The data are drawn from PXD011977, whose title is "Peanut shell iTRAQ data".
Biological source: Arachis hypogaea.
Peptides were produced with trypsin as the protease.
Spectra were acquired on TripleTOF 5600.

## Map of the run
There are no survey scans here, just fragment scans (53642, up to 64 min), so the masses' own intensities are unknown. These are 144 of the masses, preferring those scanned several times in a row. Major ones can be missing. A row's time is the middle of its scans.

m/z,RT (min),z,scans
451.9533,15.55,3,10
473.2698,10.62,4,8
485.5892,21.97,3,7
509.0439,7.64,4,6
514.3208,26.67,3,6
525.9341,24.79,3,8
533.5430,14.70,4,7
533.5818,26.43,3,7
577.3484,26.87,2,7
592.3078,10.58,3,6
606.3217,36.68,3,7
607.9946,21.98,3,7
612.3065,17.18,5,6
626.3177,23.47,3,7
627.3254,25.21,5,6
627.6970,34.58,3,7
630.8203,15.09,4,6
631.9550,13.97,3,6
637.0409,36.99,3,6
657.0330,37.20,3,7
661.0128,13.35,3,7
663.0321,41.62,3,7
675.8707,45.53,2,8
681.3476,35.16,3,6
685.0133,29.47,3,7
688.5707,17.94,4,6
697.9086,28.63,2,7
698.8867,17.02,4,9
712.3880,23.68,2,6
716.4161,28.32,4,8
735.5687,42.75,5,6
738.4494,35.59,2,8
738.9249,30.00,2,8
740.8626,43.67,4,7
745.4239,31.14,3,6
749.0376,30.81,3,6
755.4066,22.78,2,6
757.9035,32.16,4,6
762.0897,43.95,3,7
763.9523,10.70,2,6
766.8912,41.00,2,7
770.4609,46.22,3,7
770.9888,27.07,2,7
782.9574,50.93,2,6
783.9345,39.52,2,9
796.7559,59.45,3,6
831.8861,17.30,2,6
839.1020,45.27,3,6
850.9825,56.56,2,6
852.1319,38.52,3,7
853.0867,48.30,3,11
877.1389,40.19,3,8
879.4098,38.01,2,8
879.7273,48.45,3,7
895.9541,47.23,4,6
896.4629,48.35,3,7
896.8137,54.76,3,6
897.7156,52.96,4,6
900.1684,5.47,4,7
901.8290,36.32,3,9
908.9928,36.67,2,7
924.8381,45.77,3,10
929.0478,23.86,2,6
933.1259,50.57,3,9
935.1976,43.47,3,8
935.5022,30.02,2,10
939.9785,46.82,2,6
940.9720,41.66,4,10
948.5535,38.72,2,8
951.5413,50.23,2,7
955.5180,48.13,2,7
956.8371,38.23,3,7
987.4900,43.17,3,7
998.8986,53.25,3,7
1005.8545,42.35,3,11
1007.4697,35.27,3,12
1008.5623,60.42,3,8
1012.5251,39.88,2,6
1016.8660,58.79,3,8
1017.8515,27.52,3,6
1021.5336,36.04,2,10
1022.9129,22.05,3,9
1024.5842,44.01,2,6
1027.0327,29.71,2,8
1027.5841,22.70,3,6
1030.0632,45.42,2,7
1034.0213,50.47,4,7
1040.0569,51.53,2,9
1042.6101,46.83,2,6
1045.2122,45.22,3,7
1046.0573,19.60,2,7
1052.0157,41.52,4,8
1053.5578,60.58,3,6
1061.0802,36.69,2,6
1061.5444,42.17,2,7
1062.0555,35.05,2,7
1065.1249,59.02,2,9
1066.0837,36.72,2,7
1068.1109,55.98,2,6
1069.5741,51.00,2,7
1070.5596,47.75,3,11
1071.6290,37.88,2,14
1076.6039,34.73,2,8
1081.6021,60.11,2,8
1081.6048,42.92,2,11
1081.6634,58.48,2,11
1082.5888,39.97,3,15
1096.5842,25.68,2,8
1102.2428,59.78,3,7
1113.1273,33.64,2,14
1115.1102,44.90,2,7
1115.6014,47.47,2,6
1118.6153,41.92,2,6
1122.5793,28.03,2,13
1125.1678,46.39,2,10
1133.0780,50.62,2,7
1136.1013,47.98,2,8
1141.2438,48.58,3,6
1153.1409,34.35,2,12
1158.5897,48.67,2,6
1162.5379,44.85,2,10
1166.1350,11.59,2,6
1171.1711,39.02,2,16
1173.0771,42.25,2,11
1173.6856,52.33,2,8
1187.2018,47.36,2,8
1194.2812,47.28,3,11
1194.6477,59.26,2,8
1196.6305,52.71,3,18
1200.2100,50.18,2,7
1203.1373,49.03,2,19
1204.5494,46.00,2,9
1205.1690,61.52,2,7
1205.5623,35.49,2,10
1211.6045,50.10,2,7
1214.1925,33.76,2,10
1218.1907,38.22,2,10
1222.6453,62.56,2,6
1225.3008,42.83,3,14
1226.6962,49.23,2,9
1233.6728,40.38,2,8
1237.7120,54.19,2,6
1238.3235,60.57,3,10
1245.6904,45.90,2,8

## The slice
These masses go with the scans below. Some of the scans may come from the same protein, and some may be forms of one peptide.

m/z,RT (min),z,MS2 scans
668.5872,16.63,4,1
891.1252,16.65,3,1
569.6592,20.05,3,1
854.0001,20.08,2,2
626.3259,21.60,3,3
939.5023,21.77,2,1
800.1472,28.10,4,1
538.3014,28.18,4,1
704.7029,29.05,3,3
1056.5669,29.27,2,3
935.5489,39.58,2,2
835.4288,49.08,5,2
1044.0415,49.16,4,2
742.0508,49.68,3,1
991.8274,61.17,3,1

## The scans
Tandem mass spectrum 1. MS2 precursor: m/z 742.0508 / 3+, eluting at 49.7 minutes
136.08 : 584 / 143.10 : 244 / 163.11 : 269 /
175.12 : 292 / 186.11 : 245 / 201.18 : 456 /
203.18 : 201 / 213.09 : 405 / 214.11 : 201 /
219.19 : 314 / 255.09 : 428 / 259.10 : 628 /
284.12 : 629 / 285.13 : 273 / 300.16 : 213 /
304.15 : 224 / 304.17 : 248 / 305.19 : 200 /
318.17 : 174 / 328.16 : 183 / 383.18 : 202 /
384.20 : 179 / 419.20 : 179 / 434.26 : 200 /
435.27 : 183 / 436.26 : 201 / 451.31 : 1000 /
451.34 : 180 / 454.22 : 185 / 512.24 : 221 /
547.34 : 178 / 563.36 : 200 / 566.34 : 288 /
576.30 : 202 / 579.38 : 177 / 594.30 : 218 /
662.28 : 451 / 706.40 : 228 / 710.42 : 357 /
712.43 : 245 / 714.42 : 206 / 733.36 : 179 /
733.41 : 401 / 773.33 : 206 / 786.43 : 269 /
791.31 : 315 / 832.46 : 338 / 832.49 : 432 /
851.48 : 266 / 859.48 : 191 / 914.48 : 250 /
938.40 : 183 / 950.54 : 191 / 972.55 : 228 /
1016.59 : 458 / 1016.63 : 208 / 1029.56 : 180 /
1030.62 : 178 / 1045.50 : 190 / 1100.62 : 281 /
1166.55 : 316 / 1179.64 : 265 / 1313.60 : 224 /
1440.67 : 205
Best hit: [iTRAQ8plex]-ELEGVIAYMQGYDK[iTRAQ8plex] (99%)
Protein: Patellin-6 (Ahy_A02g006524, A0A445EAN9)
Interpreted peaks: 451.31 is y1, 136.08 is imm Y, 1016.59 is b7, 733.41 is b4, 832.46 is b5, 566.34 is y2, 786.43 is y4, 1179.64 is b8, 914.48 is y5, 434.26 is b1, 1045.50 is y6, 547.34 is b2

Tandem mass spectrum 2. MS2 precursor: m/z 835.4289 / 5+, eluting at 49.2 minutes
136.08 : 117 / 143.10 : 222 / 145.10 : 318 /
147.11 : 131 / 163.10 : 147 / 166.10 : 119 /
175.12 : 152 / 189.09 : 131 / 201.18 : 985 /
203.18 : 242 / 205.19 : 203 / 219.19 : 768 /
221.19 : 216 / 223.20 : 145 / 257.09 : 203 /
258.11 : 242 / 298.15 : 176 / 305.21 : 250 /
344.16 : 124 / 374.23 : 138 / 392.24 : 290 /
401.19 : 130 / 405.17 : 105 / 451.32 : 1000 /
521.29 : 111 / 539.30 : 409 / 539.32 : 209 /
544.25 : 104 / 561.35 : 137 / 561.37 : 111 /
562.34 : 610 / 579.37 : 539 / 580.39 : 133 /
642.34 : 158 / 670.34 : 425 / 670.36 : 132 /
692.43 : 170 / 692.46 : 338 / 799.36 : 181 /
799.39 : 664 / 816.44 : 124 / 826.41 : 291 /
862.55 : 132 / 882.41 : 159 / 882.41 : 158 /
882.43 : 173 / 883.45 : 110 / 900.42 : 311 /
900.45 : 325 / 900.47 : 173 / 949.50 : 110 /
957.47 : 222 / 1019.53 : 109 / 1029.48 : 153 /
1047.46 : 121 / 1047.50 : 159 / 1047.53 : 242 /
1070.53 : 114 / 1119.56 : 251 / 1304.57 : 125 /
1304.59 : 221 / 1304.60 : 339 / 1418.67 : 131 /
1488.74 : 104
Best hit: [iTRAQ8plex]-SFMETFQEIAESQSK[iTRAQ8plex]AENAEASDTAGLLQK[iTRAQ8plex] (90%)
Protein: RanBD1 domain-containing protein (Ahy_B05g073779, A0A444YWY8)
Interpreted peaks: 451.32 is y1, 799.39 is b4, 562.34 is y2-NH3, 579.37 is y2, 670.34 is b3, 1304.60 is b8, 692.46 is y3, 900.45 is b5, 392.24 is b1, 539.32 is b2, 882.43 is b5-H2O, 1047.50 is b6, 642.34 is a3, 1029.48 is b6-H2O, 862.55 is y5, 521.29 is b2-H2O, 405.17 is int. FQE, 1488.74 is b10

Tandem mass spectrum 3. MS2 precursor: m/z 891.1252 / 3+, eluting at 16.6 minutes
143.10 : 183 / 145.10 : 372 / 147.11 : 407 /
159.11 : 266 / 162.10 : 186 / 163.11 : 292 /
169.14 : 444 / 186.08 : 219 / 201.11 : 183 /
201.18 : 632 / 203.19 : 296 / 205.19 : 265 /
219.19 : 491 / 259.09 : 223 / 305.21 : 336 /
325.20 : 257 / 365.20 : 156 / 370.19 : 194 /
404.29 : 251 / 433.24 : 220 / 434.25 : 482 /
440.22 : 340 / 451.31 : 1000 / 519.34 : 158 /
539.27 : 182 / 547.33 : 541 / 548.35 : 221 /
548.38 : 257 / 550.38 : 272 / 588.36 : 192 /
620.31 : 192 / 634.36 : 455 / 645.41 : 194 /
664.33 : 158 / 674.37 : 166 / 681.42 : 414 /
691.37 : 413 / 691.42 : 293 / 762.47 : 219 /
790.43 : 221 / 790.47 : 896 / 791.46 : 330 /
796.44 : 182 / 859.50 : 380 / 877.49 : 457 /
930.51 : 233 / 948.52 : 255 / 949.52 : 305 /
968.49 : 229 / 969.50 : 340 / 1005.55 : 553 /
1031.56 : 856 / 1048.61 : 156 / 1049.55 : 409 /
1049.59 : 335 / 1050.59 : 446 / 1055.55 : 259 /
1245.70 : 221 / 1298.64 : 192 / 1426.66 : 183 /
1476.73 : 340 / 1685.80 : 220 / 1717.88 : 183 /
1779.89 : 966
Best hit: [iTRAQ8plex]-EISGVSATPVQDQSGN[Deamidated]DMVK[iTRAQ8plex] (95%)
Protein: C2H2-type domain-containing protein (Ahy_B03g068745, A0A445AAQ1)
Interpreted peaks: 451.31 is y1, 790.47 is b5, 1031.56 is b8-H2O, 547.33 is b2, 434.25 is b1, 877.49 is b6, 634.36 is b3, 681.42 is y3, 859.50 is b6-H2O, 305.21 is intact tag, 1049.59 is b8, 949.52 is b7 13C, 550.38 is y2, 1055.55 is y7, 948.52 is b7, 930.51 is b7-H2O, 968.49 is y6, 1245.70 is b10, 1298.64 is y9, 1426.66 is y10, 796.44 is y4, 519.34 is a2

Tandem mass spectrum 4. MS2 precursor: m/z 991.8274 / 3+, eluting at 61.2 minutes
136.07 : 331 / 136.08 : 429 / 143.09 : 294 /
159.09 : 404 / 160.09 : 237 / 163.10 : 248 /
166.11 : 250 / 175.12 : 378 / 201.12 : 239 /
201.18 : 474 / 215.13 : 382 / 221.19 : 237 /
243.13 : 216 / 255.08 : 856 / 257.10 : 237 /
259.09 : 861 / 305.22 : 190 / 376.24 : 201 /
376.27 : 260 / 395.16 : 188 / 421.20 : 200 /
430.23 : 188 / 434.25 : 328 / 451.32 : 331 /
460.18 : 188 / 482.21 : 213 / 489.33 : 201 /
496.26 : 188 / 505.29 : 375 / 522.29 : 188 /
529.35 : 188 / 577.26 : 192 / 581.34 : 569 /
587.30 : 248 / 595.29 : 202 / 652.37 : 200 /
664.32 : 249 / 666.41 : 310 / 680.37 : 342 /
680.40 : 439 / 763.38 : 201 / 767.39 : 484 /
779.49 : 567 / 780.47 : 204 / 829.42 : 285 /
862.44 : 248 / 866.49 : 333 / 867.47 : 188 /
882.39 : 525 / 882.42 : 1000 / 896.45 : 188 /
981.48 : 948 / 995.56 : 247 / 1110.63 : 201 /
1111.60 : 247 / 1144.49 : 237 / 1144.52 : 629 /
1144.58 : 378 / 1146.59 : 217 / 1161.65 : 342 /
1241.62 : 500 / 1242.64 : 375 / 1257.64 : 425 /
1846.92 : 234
Best hit: [iTRAQ8plex]-EAFNDVYIAYELMDTDLHQIIR (90%)
Protein: Mitogen-activated protein kinase (Ahy_A03g011434, A0A445DQP0)
Interpreted peaks: 779.49 is y6, 1241.62 is y10, 175.12 is y1, 505.29 is b2, 434.25 is b1, 666.41 is y5, 995.56 is y8, 1846.92 is b13-NH3, 652.37 is b3, 529.35 is y4

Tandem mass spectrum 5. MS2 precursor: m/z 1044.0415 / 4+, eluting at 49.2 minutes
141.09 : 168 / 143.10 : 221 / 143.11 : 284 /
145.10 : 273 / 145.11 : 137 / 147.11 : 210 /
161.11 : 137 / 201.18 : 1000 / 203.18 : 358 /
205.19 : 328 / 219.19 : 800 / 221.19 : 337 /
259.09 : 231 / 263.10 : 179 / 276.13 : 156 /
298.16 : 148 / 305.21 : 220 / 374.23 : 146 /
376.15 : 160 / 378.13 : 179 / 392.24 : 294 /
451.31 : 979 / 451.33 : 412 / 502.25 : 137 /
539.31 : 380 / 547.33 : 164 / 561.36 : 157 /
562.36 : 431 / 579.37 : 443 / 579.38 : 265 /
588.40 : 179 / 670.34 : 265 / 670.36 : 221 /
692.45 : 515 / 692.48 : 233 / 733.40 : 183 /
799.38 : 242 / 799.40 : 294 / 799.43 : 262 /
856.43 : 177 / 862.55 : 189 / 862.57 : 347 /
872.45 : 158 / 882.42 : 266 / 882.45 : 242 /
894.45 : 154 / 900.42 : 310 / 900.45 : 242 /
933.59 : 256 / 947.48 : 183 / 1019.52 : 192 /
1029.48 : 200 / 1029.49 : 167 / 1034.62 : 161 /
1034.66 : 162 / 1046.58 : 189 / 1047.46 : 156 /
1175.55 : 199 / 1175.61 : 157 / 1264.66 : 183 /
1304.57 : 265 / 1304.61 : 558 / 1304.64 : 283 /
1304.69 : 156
The same neutral mass as scan 2, at another charge and at about the same time. The peaks in common include scan 2's b1, b4, b5, b8, y1, y2, y3 and y5.
Best hit: [iTRAQ8plex]-SFMETFQEIAESQSK[iTRAQ8plex]AENAEASDTAGLLQK[iTRAQ8plex] (90%)
Protein: RanBD1 domain-containing protein (Ahy_B05g073779, A0A444YWY8)
Interpreted peaks: 451.31 is y1, 1304.61 is b8, 692.45 is y3, 562.36 is y2-NH3, 539.31 is b2, 862.57 is y5, 392.24 is b1, 799.40 is b4, 579.38 is y2, 933.59 is y6, 900.45 is b5, 882.45 is b5-H2O, 670.36 is b3, 1029.49 is b6-H2O, 1034.66 is y7, 872.45 is a5

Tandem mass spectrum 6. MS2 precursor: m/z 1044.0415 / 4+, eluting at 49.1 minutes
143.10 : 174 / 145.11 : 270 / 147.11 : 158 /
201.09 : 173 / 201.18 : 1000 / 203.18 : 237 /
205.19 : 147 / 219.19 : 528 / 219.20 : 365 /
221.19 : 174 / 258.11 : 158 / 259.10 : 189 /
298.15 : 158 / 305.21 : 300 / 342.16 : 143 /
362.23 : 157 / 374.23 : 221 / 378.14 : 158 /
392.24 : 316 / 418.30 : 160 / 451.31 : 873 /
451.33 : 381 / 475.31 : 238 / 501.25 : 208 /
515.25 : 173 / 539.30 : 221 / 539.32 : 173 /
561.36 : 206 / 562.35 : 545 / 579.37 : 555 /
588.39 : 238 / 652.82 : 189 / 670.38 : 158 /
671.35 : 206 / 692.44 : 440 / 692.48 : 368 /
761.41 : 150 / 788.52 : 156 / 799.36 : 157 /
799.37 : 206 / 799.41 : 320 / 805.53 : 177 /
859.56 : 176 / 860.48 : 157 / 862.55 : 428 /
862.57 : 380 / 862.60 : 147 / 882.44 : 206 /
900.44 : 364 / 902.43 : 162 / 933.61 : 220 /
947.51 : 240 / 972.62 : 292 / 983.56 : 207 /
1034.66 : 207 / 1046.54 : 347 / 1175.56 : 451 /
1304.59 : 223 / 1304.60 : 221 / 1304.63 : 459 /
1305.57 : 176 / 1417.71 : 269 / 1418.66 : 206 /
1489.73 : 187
The same precursor as scan 5 and at about the same time. Recurring here: that scan's b4, b5, b8, y1, y2, y5, y6 and y7.
Best hit: [iTRAQ8plex]-SFMETFQEIAESQSK[iTRAQ8plex]AENAEASDTAGLLQK[iTRAQ8plex] (90%)
Protein: RanBD1 domain-containing protein (Ahy_B05g073779, A0A444YWY8)
Interpreted peaks: 451.31 is y1, 579.37 is y2, 562.35 is y2-NH3, 1175.56 is b7, 862.57 is y5, 900.44 is b5, 799.41 is b4, 392.24 is b1, 305.21 is intact tag, 1417.71 is b9, 1304.60 is b8, 933.61 is y6, 1034.66 is y7, 561.36 is y2-H2O, 882.44 is b5-H2O, 805.53 is y4, 788.52 is y4-NH3

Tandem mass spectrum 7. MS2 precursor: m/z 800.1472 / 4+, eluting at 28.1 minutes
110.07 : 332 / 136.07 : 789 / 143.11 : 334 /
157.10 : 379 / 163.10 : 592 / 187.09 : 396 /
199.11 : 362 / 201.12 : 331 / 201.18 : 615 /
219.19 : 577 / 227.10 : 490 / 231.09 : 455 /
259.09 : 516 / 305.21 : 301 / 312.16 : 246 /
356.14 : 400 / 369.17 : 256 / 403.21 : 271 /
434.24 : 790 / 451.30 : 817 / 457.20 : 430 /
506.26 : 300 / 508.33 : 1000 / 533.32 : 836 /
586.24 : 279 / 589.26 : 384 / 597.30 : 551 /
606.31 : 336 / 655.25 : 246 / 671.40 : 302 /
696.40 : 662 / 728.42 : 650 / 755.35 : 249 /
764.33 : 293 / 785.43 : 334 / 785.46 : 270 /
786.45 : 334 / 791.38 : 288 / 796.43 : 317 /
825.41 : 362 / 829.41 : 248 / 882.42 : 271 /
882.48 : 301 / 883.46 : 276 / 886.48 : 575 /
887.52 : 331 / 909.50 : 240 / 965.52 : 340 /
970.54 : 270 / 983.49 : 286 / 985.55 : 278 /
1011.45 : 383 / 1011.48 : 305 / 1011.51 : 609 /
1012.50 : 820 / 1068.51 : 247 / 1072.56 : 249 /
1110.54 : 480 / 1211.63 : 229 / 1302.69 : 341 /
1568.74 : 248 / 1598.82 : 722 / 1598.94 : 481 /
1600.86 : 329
Best hit: [iTRAQ8plex]-EVYEGEVTELSPEETESVTGGYGK[iTRAQ8plex] (90%)
Protein: RuvB-like helicase (Ahy_B09g094897, A0A444XCD3)
Interpreted peaks: 508.33 is y2, 533.32 is b2, 136.07 is imm Y, 696.40 is b3, 728.42 is y4, 1011.51 is b6, 886.48 is y6, 1110.54 is b7, 356.14 is int. PEE, 1302.69 is y10, 785.43 is y5, 671.40 is y3, 305.21 is intact tag, 983.49 is a6, 985.55 is y7, 829.41 is y13++, 1211.63 is b8

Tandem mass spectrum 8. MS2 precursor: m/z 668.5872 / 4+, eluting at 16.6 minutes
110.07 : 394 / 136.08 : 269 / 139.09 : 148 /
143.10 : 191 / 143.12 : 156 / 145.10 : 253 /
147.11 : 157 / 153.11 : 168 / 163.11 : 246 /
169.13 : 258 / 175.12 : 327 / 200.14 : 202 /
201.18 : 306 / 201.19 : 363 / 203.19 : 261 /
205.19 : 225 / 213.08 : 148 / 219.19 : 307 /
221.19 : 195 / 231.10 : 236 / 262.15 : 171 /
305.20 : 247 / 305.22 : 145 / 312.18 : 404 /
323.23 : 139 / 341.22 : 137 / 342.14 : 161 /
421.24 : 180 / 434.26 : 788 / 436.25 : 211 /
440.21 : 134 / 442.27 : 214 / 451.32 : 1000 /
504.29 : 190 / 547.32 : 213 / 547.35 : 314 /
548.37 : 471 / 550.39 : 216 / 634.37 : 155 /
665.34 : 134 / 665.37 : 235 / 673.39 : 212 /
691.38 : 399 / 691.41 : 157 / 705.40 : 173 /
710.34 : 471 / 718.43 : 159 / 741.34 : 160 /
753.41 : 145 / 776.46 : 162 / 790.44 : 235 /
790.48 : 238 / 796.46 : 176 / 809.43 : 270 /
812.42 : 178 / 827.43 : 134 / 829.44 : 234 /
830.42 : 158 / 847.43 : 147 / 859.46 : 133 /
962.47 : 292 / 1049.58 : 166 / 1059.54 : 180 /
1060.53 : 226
Best hit: [iTRAQ8plex]-EISGVSATPVQDQSGN[Deamidated]DMVK[iTRAQ8plex] (40%); [iTRAQ8plex]-EISGVSATPVQDQSGNDMVK[iTRAQ8plex] with an M+1 precursor (30%); [iTRAQ8plex]-EISGVSATPVQDQ[Deamidated]SGNDMVK[iTRAQ8plex] (10%); [iTRAQ8plex]-EISGVSATPVQ[Deamidated]DQSGNDMVK[iTRAQ8plex] (5%)
Protein: C2H2-type domain-containing protein (Ahy_B03g068745, A0A445AAQ1)
Interpreted peaks for the leading candidate: 451.32 is y1, 434.26 is b1, 691.38 is b4, 547.35 is b2, 550.39 is y2, 673.39 is b4-H2O, 796.46 is y4, 1049.58 is b8, 634.37 is b3, 341.22 is y3++, 440.21 is int. PVQD

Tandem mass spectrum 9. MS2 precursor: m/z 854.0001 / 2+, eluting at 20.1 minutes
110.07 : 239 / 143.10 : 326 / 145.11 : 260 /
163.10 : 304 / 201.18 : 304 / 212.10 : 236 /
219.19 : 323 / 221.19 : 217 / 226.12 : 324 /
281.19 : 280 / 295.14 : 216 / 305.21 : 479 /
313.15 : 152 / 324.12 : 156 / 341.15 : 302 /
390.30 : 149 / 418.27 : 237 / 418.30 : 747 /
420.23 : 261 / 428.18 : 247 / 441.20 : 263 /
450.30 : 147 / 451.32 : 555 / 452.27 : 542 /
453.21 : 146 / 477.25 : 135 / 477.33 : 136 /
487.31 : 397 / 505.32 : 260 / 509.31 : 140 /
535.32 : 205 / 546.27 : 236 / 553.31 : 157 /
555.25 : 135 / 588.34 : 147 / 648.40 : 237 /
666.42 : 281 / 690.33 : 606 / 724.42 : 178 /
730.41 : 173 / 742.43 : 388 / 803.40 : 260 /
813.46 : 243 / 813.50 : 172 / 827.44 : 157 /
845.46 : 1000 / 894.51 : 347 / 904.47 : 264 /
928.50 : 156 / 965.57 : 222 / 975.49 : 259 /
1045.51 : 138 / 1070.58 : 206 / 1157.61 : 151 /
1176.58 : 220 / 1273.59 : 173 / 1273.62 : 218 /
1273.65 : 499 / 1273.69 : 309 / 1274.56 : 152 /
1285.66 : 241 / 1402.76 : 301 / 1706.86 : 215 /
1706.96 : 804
Best hit: [iTRAQ8plex]-FTILDAPGHK[iTRAQ8plex] (99%)
Protein: Tr-type G domain-containing protein (Ahy_A03g010752, A0A445DNE3)
Interpreted peaks: 451.32 is y1, 452.27 is b1, 894.51 is b5, 666.42 is b3, 110.07 is imm H, 648.40 is b3-H2O, 965.57 is b6, 535.32 is b2-H2O, 813.50 is y5, 928.50 is y6
Apparently also in the isolation window: [iTRAQ8plex]-LSPQDPQSQPNSATLGSAWNR [z=3] - 690.33 is y6, 904.47 is y8, 1070.58 is b7, 1176.58 is y11

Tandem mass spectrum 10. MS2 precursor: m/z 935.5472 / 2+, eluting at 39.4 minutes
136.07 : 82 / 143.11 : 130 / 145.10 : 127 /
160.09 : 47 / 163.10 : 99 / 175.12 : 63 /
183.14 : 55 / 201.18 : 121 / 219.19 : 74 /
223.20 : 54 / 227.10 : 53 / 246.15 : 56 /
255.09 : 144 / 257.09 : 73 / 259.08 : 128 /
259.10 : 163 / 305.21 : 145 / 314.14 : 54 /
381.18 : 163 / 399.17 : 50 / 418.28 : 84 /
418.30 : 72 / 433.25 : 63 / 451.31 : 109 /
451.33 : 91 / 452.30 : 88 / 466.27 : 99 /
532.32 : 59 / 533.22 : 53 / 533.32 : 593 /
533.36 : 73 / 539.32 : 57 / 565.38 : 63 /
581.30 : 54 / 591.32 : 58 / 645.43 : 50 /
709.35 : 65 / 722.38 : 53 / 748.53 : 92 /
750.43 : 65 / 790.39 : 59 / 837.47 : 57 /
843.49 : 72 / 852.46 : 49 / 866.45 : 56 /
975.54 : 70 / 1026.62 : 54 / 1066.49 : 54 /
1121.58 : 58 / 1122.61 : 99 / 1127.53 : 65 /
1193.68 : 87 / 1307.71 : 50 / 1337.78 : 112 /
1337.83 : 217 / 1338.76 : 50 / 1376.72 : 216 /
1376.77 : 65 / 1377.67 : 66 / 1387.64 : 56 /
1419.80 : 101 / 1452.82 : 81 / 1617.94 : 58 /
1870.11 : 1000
Best hit: [iTRAQ8plex]-LDPTIYDALIK[iTRAQ8plex] (99%)
Protein: RuvB-like helicase (Ahy_B09g094897, A0A444XCD3)
Interpreted peaks: 1870.11 is parent, 533.32 is b2, 305.21 is intact tag, 1337.78 is y9, 451.31 is y1, 1419.80 is b10, 1122.61 is b7, 748.53 is y4, 136.07 is imm Y, 1452.82 is y10, 418.30 is b1, 314.14 is int. DPT, 1026.62 is y6

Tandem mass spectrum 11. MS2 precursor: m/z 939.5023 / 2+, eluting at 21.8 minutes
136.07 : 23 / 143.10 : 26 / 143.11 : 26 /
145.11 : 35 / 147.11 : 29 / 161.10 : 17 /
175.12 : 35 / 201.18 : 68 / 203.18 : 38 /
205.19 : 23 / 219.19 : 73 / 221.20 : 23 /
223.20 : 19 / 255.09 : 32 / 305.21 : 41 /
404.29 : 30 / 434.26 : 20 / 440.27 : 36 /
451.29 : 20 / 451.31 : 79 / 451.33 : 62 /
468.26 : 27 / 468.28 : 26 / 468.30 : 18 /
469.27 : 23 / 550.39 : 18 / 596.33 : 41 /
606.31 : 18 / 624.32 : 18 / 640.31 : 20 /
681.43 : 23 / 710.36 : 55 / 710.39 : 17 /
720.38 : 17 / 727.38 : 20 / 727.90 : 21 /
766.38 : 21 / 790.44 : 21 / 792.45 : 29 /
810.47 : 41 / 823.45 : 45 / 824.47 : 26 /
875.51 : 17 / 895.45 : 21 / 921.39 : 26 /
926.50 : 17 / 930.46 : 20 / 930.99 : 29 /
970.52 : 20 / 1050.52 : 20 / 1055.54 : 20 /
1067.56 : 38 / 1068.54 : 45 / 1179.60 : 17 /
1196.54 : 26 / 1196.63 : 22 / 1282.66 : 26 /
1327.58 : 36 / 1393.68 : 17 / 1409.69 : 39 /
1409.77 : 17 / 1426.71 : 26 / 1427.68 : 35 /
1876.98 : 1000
Best hit: [iTRAQ8plex]-YQNIEDEMVK[iTRAQ8plex] with an M+1 precursor (85%); [iTRAQ8plex]-YQN[Deamidated]IEDEMVK[iTRAQ8plex] (5%)
Either deamidation, or the instrument picked a heavier isotope.
Protein: Protein kinase domain-containing protein (Ahy_A07g032197, A0A445C673)
Interpreted peaks for the leading candidate: 710.36 is b3, 823.45 is b4, 305.21 is intact tag, 810.47 is y4, 596.33 is b2, 792.45 is y4-H2O, 468.28 is b1, 136.07 is imm Y, 681.43 is y3, 1050.52 is b6-NH3, 550.39 is y2

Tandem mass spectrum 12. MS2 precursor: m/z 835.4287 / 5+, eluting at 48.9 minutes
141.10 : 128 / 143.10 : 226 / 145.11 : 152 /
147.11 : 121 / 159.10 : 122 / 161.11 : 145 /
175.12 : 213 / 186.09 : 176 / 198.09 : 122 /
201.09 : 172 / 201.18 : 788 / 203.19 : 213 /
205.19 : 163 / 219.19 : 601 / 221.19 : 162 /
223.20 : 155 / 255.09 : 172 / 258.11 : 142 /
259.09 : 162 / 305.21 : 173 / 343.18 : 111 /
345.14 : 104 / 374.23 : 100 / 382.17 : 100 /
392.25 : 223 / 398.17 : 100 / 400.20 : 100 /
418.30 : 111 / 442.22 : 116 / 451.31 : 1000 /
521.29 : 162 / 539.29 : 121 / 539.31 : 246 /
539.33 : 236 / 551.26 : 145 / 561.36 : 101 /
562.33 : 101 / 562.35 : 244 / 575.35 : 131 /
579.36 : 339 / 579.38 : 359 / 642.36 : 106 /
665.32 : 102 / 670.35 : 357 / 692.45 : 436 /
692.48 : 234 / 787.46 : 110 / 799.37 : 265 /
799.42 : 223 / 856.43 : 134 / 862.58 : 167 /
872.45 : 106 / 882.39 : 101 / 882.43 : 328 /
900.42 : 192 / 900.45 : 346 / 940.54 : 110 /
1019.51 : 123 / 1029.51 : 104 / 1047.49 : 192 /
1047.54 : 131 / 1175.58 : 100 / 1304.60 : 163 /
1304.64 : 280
The same precursor as scan 2 and at about the same time. Shared peaks include that scan's b2, b3, b5, b6, b8, y1, y2 and y3.
Best hit: [iTRAQ8plex]-SFMETFQEIAESQSK[iTRAQ8plex]AENAEASDTAGLLQK[iTRAQ8plex] (90%)
Protein: RanBD1 domain-containing protein (Ahy_B05g073779, A0A444YWY8)
Interpreted peaks: 451.31 is y1, 692.45 is y3, 579.38 is y2, 670.35 is b3, 900.45 is b5, 882.43 is b5-H2O, 539.31 is b2, 562.35 is y2-NH3, 392.25 is b1, 1047.49 is b6, 305.21 is intact tag, 862.58 is y5, 1304.60 is b8, 521.29 is b2-H2O, 575.35 is y8++, 1019.51 is a6, 872.45 is a5, 642.36 is a3, 1029.51 is b6-H2O, 561.36 is y2-H2O, 1175.58 is b7

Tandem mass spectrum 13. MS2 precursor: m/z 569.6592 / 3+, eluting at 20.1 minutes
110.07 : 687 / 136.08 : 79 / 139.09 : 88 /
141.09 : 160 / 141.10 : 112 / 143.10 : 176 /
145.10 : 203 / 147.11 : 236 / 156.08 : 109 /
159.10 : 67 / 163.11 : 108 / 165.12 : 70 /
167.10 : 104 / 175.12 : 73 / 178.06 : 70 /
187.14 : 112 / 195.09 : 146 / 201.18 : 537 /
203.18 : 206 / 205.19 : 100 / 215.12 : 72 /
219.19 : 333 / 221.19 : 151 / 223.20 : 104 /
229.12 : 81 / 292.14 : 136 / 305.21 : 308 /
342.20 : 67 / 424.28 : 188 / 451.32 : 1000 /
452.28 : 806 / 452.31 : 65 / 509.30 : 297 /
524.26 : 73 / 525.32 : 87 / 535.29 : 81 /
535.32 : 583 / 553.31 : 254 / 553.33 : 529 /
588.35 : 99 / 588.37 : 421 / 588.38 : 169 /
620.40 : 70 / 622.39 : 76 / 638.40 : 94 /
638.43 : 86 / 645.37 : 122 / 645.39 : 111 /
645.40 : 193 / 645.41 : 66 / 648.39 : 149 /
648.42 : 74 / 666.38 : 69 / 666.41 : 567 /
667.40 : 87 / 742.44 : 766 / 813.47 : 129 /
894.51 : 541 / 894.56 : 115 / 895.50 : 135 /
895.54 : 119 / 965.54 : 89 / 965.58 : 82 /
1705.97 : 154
Same neutral mass as scan 9, in a different charge state and at about the same time. The peaks in common include scan 9's b1, b3, b5, b6 and y1.
Best hit: [iTRAQ8plex]-FTILDAPGHK[iTRAQ8plex] (99%)
Protein: Tr-type G domain-containing protein (Ahy_A03g010752, A0A445DNE3)
Interpreted peaks: 451.32 is y1, 452.28 is b1, 742.44 is y4, 110.07 is imm H, 535.32 is b2-H2O, 666.41 is b3, 894.51 is b5, 553.33 is b2, 305.21 is intact tag, 645.40 is y3, 424.28 is a1, 588.38 is y2, 648.39 is b3-H2O, 195.09 is int. GH, 292.14 is int. PGH, 638.43 is a3, 965.58 is b6, 229.12 is int. LD, 342.20 is int. ILD

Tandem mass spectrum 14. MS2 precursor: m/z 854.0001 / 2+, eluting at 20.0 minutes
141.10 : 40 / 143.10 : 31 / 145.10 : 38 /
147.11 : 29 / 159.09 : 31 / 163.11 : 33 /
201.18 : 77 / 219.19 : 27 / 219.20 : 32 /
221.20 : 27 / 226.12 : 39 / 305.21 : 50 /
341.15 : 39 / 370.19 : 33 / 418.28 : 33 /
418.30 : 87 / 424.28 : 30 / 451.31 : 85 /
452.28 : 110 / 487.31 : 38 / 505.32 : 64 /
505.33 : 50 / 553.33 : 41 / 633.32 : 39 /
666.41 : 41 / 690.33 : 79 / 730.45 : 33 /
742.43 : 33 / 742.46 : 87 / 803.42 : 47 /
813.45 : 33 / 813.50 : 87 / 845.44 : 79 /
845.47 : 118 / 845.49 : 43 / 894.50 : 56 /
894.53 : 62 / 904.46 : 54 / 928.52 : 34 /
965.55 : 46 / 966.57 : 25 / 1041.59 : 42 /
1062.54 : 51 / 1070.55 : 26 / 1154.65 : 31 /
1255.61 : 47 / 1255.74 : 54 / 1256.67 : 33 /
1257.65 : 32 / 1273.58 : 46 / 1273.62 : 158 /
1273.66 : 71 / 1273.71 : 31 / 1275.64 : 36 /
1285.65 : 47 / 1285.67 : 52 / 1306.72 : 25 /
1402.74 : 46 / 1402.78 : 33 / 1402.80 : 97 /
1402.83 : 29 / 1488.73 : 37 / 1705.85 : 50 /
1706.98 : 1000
Same precursor as scan 9 and at about the same time. Shared peaks include scan 9's b1, b3, b5, b6, y5 and y6.
Best hit: [iTRAQ8plex]-FTILDAPGHK[iTRAQ8plex] (99%)
Protein: Tr-type G domain-containing protein (Ahy_A03g010752, A0A445DNE3)
Interpreted peaks: 452.28 is b1, 813.50 is y5, 742.46 is y4, 894.53 is b5, 1255.74 is y9, 965.55 is b6, 845.49 is parent-NH3++, 1041.59 is y7, 553.33 is b2, 666.41 is b3, 928.52 is y6, 1256.67 is b9, 424.28 is a1
Apparently also in the isolation window: [iTRAQ8plex]-LSPQDPQSQPNSATLGSAWNR [z=3] - 690.33 is y6, 803.42 is y7, 904.46 is y8, 1273.62 is y12, 1285.67 is b9

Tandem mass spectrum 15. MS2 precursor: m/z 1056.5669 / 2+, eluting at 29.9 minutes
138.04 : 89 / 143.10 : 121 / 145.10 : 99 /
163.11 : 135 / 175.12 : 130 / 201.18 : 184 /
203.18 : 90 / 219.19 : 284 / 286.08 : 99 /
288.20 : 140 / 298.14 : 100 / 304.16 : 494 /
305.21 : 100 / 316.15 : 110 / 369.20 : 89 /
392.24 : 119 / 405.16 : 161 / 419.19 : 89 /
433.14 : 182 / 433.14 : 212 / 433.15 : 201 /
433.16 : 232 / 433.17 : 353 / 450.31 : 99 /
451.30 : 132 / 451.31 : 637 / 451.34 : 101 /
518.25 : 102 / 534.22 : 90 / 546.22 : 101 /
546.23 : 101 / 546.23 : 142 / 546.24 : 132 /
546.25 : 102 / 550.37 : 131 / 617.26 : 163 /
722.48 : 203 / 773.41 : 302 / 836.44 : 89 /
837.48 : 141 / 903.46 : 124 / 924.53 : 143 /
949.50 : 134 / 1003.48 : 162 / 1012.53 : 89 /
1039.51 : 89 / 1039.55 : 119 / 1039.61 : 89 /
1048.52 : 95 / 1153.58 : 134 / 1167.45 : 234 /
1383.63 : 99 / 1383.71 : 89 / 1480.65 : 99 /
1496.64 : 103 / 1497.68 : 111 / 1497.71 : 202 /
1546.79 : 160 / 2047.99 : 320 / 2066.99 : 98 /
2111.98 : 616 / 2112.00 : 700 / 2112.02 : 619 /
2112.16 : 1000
Best hit: [iTRAQ8plex]-STTGGQILFLSGQVDER (90%)
Protein: Tr-type G domain-containing protein (Ahy_A03g010752, A0A445DNE3)
Interpreted peaks: 304.16 is y2, 175.12 is y1, 903.46 is y8, 392.24 is b1, 518.25 is y4, 305.21 is intact tag, 419.19 is y3, 836.44 is b6

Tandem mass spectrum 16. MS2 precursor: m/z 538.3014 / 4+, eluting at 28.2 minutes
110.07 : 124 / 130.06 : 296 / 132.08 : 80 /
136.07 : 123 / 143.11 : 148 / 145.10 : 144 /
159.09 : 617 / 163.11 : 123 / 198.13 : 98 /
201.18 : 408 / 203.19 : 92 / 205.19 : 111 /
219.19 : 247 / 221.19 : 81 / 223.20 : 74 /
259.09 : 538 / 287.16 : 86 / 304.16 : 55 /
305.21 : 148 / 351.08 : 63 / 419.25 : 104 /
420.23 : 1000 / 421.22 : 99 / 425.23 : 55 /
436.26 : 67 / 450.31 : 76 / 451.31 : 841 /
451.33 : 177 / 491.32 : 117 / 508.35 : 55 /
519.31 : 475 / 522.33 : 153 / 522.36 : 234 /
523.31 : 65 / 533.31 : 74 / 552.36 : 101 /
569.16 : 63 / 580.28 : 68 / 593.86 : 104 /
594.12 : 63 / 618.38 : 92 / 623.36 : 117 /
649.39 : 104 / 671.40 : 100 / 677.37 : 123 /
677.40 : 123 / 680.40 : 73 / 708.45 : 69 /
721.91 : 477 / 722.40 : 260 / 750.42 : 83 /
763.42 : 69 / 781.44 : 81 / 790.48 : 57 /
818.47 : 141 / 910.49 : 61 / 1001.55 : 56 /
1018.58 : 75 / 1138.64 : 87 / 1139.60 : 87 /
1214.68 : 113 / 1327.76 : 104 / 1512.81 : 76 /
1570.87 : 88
Best hit: [iTRAQ8plex]-DLETVRPVIDWAK[iTRAQ8plex] (99%)
Protein: NAD-dependent epimerase/dehydratase domain-containing protein (Ahy_B02g058171, A0A445AE11)
Interpreted peaks: 420.23 is b1, 451.31 is y1, 159.09 is imm W, 721.91 is b10++, 522.36 is y2, 305.21 is intact tag, 1214.68 is b8, 1327.76 is b9, 1018.58 is b6, 533.31 is b2, 763.42 is b4, 1001.55 is b6-NH3, 425.23 is int. PVID

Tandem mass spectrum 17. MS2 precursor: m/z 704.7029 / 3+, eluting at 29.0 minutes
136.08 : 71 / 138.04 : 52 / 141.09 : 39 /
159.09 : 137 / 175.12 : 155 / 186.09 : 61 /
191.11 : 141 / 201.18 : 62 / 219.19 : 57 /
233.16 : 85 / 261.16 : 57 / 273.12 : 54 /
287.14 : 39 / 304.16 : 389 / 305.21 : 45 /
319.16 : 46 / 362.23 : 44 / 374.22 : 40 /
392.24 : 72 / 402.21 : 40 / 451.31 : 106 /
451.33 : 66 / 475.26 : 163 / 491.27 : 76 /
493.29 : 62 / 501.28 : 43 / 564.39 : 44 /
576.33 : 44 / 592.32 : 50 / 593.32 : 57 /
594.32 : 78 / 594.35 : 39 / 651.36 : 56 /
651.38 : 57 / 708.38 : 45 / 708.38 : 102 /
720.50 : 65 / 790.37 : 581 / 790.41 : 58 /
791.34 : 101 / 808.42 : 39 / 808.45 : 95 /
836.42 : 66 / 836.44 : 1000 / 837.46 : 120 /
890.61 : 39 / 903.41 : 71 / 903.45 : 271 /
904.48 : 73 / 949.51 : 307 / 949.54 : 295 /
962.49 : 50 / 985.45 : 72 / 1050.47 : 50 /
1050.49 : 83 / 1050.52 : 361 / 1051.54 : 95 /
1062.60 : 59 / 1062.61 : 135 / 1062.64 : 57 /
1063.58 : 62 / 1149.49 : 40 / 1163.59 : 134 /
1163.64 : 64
The same neutral mass as scan 15, in a different charge state. The peaks in common include that scan's b1, b6, y1, y2 and y8.
Best hit: [iTRAQ8plex]-STTGGQILFLSGQVDER (99%)
Protein: Tr-type G domain-containing protein (Ahy_A03g010752, A0A445DNE3)
Interpreted peaks: 836.44 is b6, 790.37 is y7, 304.16 is y2, 1050.52 is y9, 949.54 is b7, 903.45 is y8, 175.12 is y1, 1062.61 is b8, 1163.59 is y10, 708.38 is b5, 808.45 is a6, 392.24 is b1, 493.29 is b2, 186.09 is int. GQ, 651.36 is b4, 273.12 is int. SGQ, 305.21 is intact tag, 576.33 is b3-H2O, 594.35 is b3, 287.14 is y2-NH3

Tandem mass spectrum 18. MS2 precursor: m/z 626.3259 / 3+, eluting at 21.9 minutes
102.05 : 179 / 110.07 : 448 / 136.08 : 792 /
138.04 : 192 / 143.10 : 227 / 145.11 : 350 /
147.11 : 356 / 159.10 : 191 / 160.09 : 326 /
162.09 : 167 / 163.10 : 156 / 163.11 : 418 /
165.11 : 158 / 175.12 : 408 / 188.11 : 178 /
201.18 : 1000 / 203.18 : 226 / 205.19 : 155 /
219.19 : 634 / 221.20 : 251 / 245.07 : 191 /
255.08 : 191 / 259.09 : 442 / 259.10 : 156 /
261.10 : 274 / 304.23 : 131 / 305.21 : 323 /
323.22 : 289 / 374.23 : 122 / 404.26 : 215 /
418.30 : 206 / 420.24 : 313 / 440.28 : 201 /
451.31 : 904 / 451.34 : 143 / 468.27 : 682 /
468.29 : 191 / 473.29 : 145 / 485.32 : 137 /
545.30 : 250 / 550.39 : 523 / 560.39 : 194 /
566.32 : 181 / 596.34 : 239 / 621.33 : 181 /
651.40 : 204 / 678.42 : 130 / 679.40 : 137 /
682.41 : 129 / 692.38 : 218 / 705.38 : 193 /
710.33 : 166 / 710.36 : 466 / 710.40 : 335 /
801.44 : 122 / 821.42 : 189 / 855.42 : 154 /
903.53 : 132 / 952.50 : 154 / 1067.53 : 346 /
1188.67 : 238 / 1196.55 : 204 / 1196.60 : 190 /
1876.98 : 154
Best hit: [iTRAQ8plex]-YQNIEDEMVK[iTRAQ8plex] (98%)
Protein: Protein kinase domain-containing protein (Ahy_A07g032197, A0A445C673)
Interpreted peaks: 451.31 is y1, 136.08 is imm Y, 468.27 is b1, 550.39 is y2, 1067.53 is b6, 596.34 is b2, 692.38 is b3-H2O, 440.28 is a1, 102.05 is imm E, 952.50 is b5, 1876.98 is parent

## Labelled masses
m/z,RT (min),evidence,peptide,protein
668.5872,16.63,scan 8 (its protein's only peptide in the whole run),[iTRAQ8plex]-EISGVSATPVQDQSGN[Deamidated]DMVK[iTRAQ8plex] (modification uncertain),C2H2-type domain-containing protein (A0A445AAQ1) (rests on one peptide)
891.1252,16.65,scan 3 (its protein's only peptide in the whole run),[iTRAQ8plex]-EISGVSATPVQDQSGN[Deamidated]DMVK[iTRAQ8plex],C2H2-type domain-containing protein (A0A445AAQ1) (rests on one peptide)
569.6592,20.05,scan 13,[iTRAQ8plex]-FTILDAPGHK[iTRAQ8plex],Tr-type G domain-containing protein (A0A445DNE3)
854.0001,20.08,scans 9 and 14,[iTRAQ8plex]-FTILDAPGHK[iTRAQ8plex],Tr-type G domain-containing protein (A0A445DNE3)
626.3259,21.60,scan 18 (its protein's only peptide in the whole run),[iTRAQ8plex]-YQNIEDEMVK[iTRAQ8plex],Protein kinase domain-containing protein (A0A445C673) (rests on one peptide)
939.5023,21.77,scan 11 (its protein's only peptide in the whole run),[iTRAQ8plex]-YQNIEDEMVK[iTRAQ8plex] with an M+1 precursor,Protein kinase domain-containing protein (A0A445C673) (rests on one peptide)
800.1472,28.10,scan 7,[iTRAQ8plex]-EVYEGEVTELSPEETESVTGGYGK[iTRAQ8plex],RuvB-like helicase (A0A444XCD3)
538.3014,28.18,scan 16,[iTRAQ8plex]-DLETVRPVIDWAK[iTRAQ8plex],NAD-dependent epimerase/dehydratase domain-containing protein (A0A445AE11)
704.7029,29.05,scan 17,[iTRAQ8plex]-STTGGQILFLSGQVDER,Tr-type G domain-containing protein (A0A445DNE3)
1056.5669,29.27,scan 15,[iTRAQ8plex]-STTGGQILFLSGQVDER,Tr-type G domain-containing protein (A0A445DNE3)
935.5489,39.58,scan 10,[iTRAQ8plex]-LDPTIYDALIK[iTRAQ8plex],RuvB-like helicase (A0A444XCD3)
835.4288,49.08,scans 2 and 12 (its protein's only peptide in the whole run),[iTRAQ8plex]-SFMETFQEIAESQSK[iTRAQ8plex]AENAEASDTAGLLQK[iTRAQ8plex],RanBD1 domain-containing protein (A0A444YWY8) (rests on one peptide)
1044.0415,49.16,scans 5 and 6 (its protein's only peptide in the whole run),[iTRAQ8plex]-SFMETFQEIAESQSK[iTRAQ8plex]AENAEASDTAGLLQK[iTRAQ8plex],RanBD1 domain-containing protein (A0A444YWY8) (rests on one peptide)
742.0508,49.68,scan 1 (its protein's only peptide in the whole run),[iTRAQ8plex]-ELEGVIAYMQGYDK[iTRAQ8plex],Patellin-6 (A0A445EAN9) (rests on one peptide)
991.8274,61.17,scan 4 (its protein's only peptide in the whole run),[iTRAQ8plex]-EAFNDVYIAYELMDTDLHQIIR,Mitogen-activated protein kinase (A0A445DQP0) (rests on one peptide)

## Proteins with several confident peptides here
- Scans 7 and 10: 2 peptides of RuvB-like helicase (Ahy_B09g094897, A0A444XCD3). These scans cover residues 172-195 and 215-225 of its 498 residues.
- Scans 9, 13, 14, 15 and 17: 2 peptides of Tr-type G domain-containing protein (Ahy_A03g010752, A0A445DNE3). These scans cover residues 101-117 and 167-176 of its 792 residues.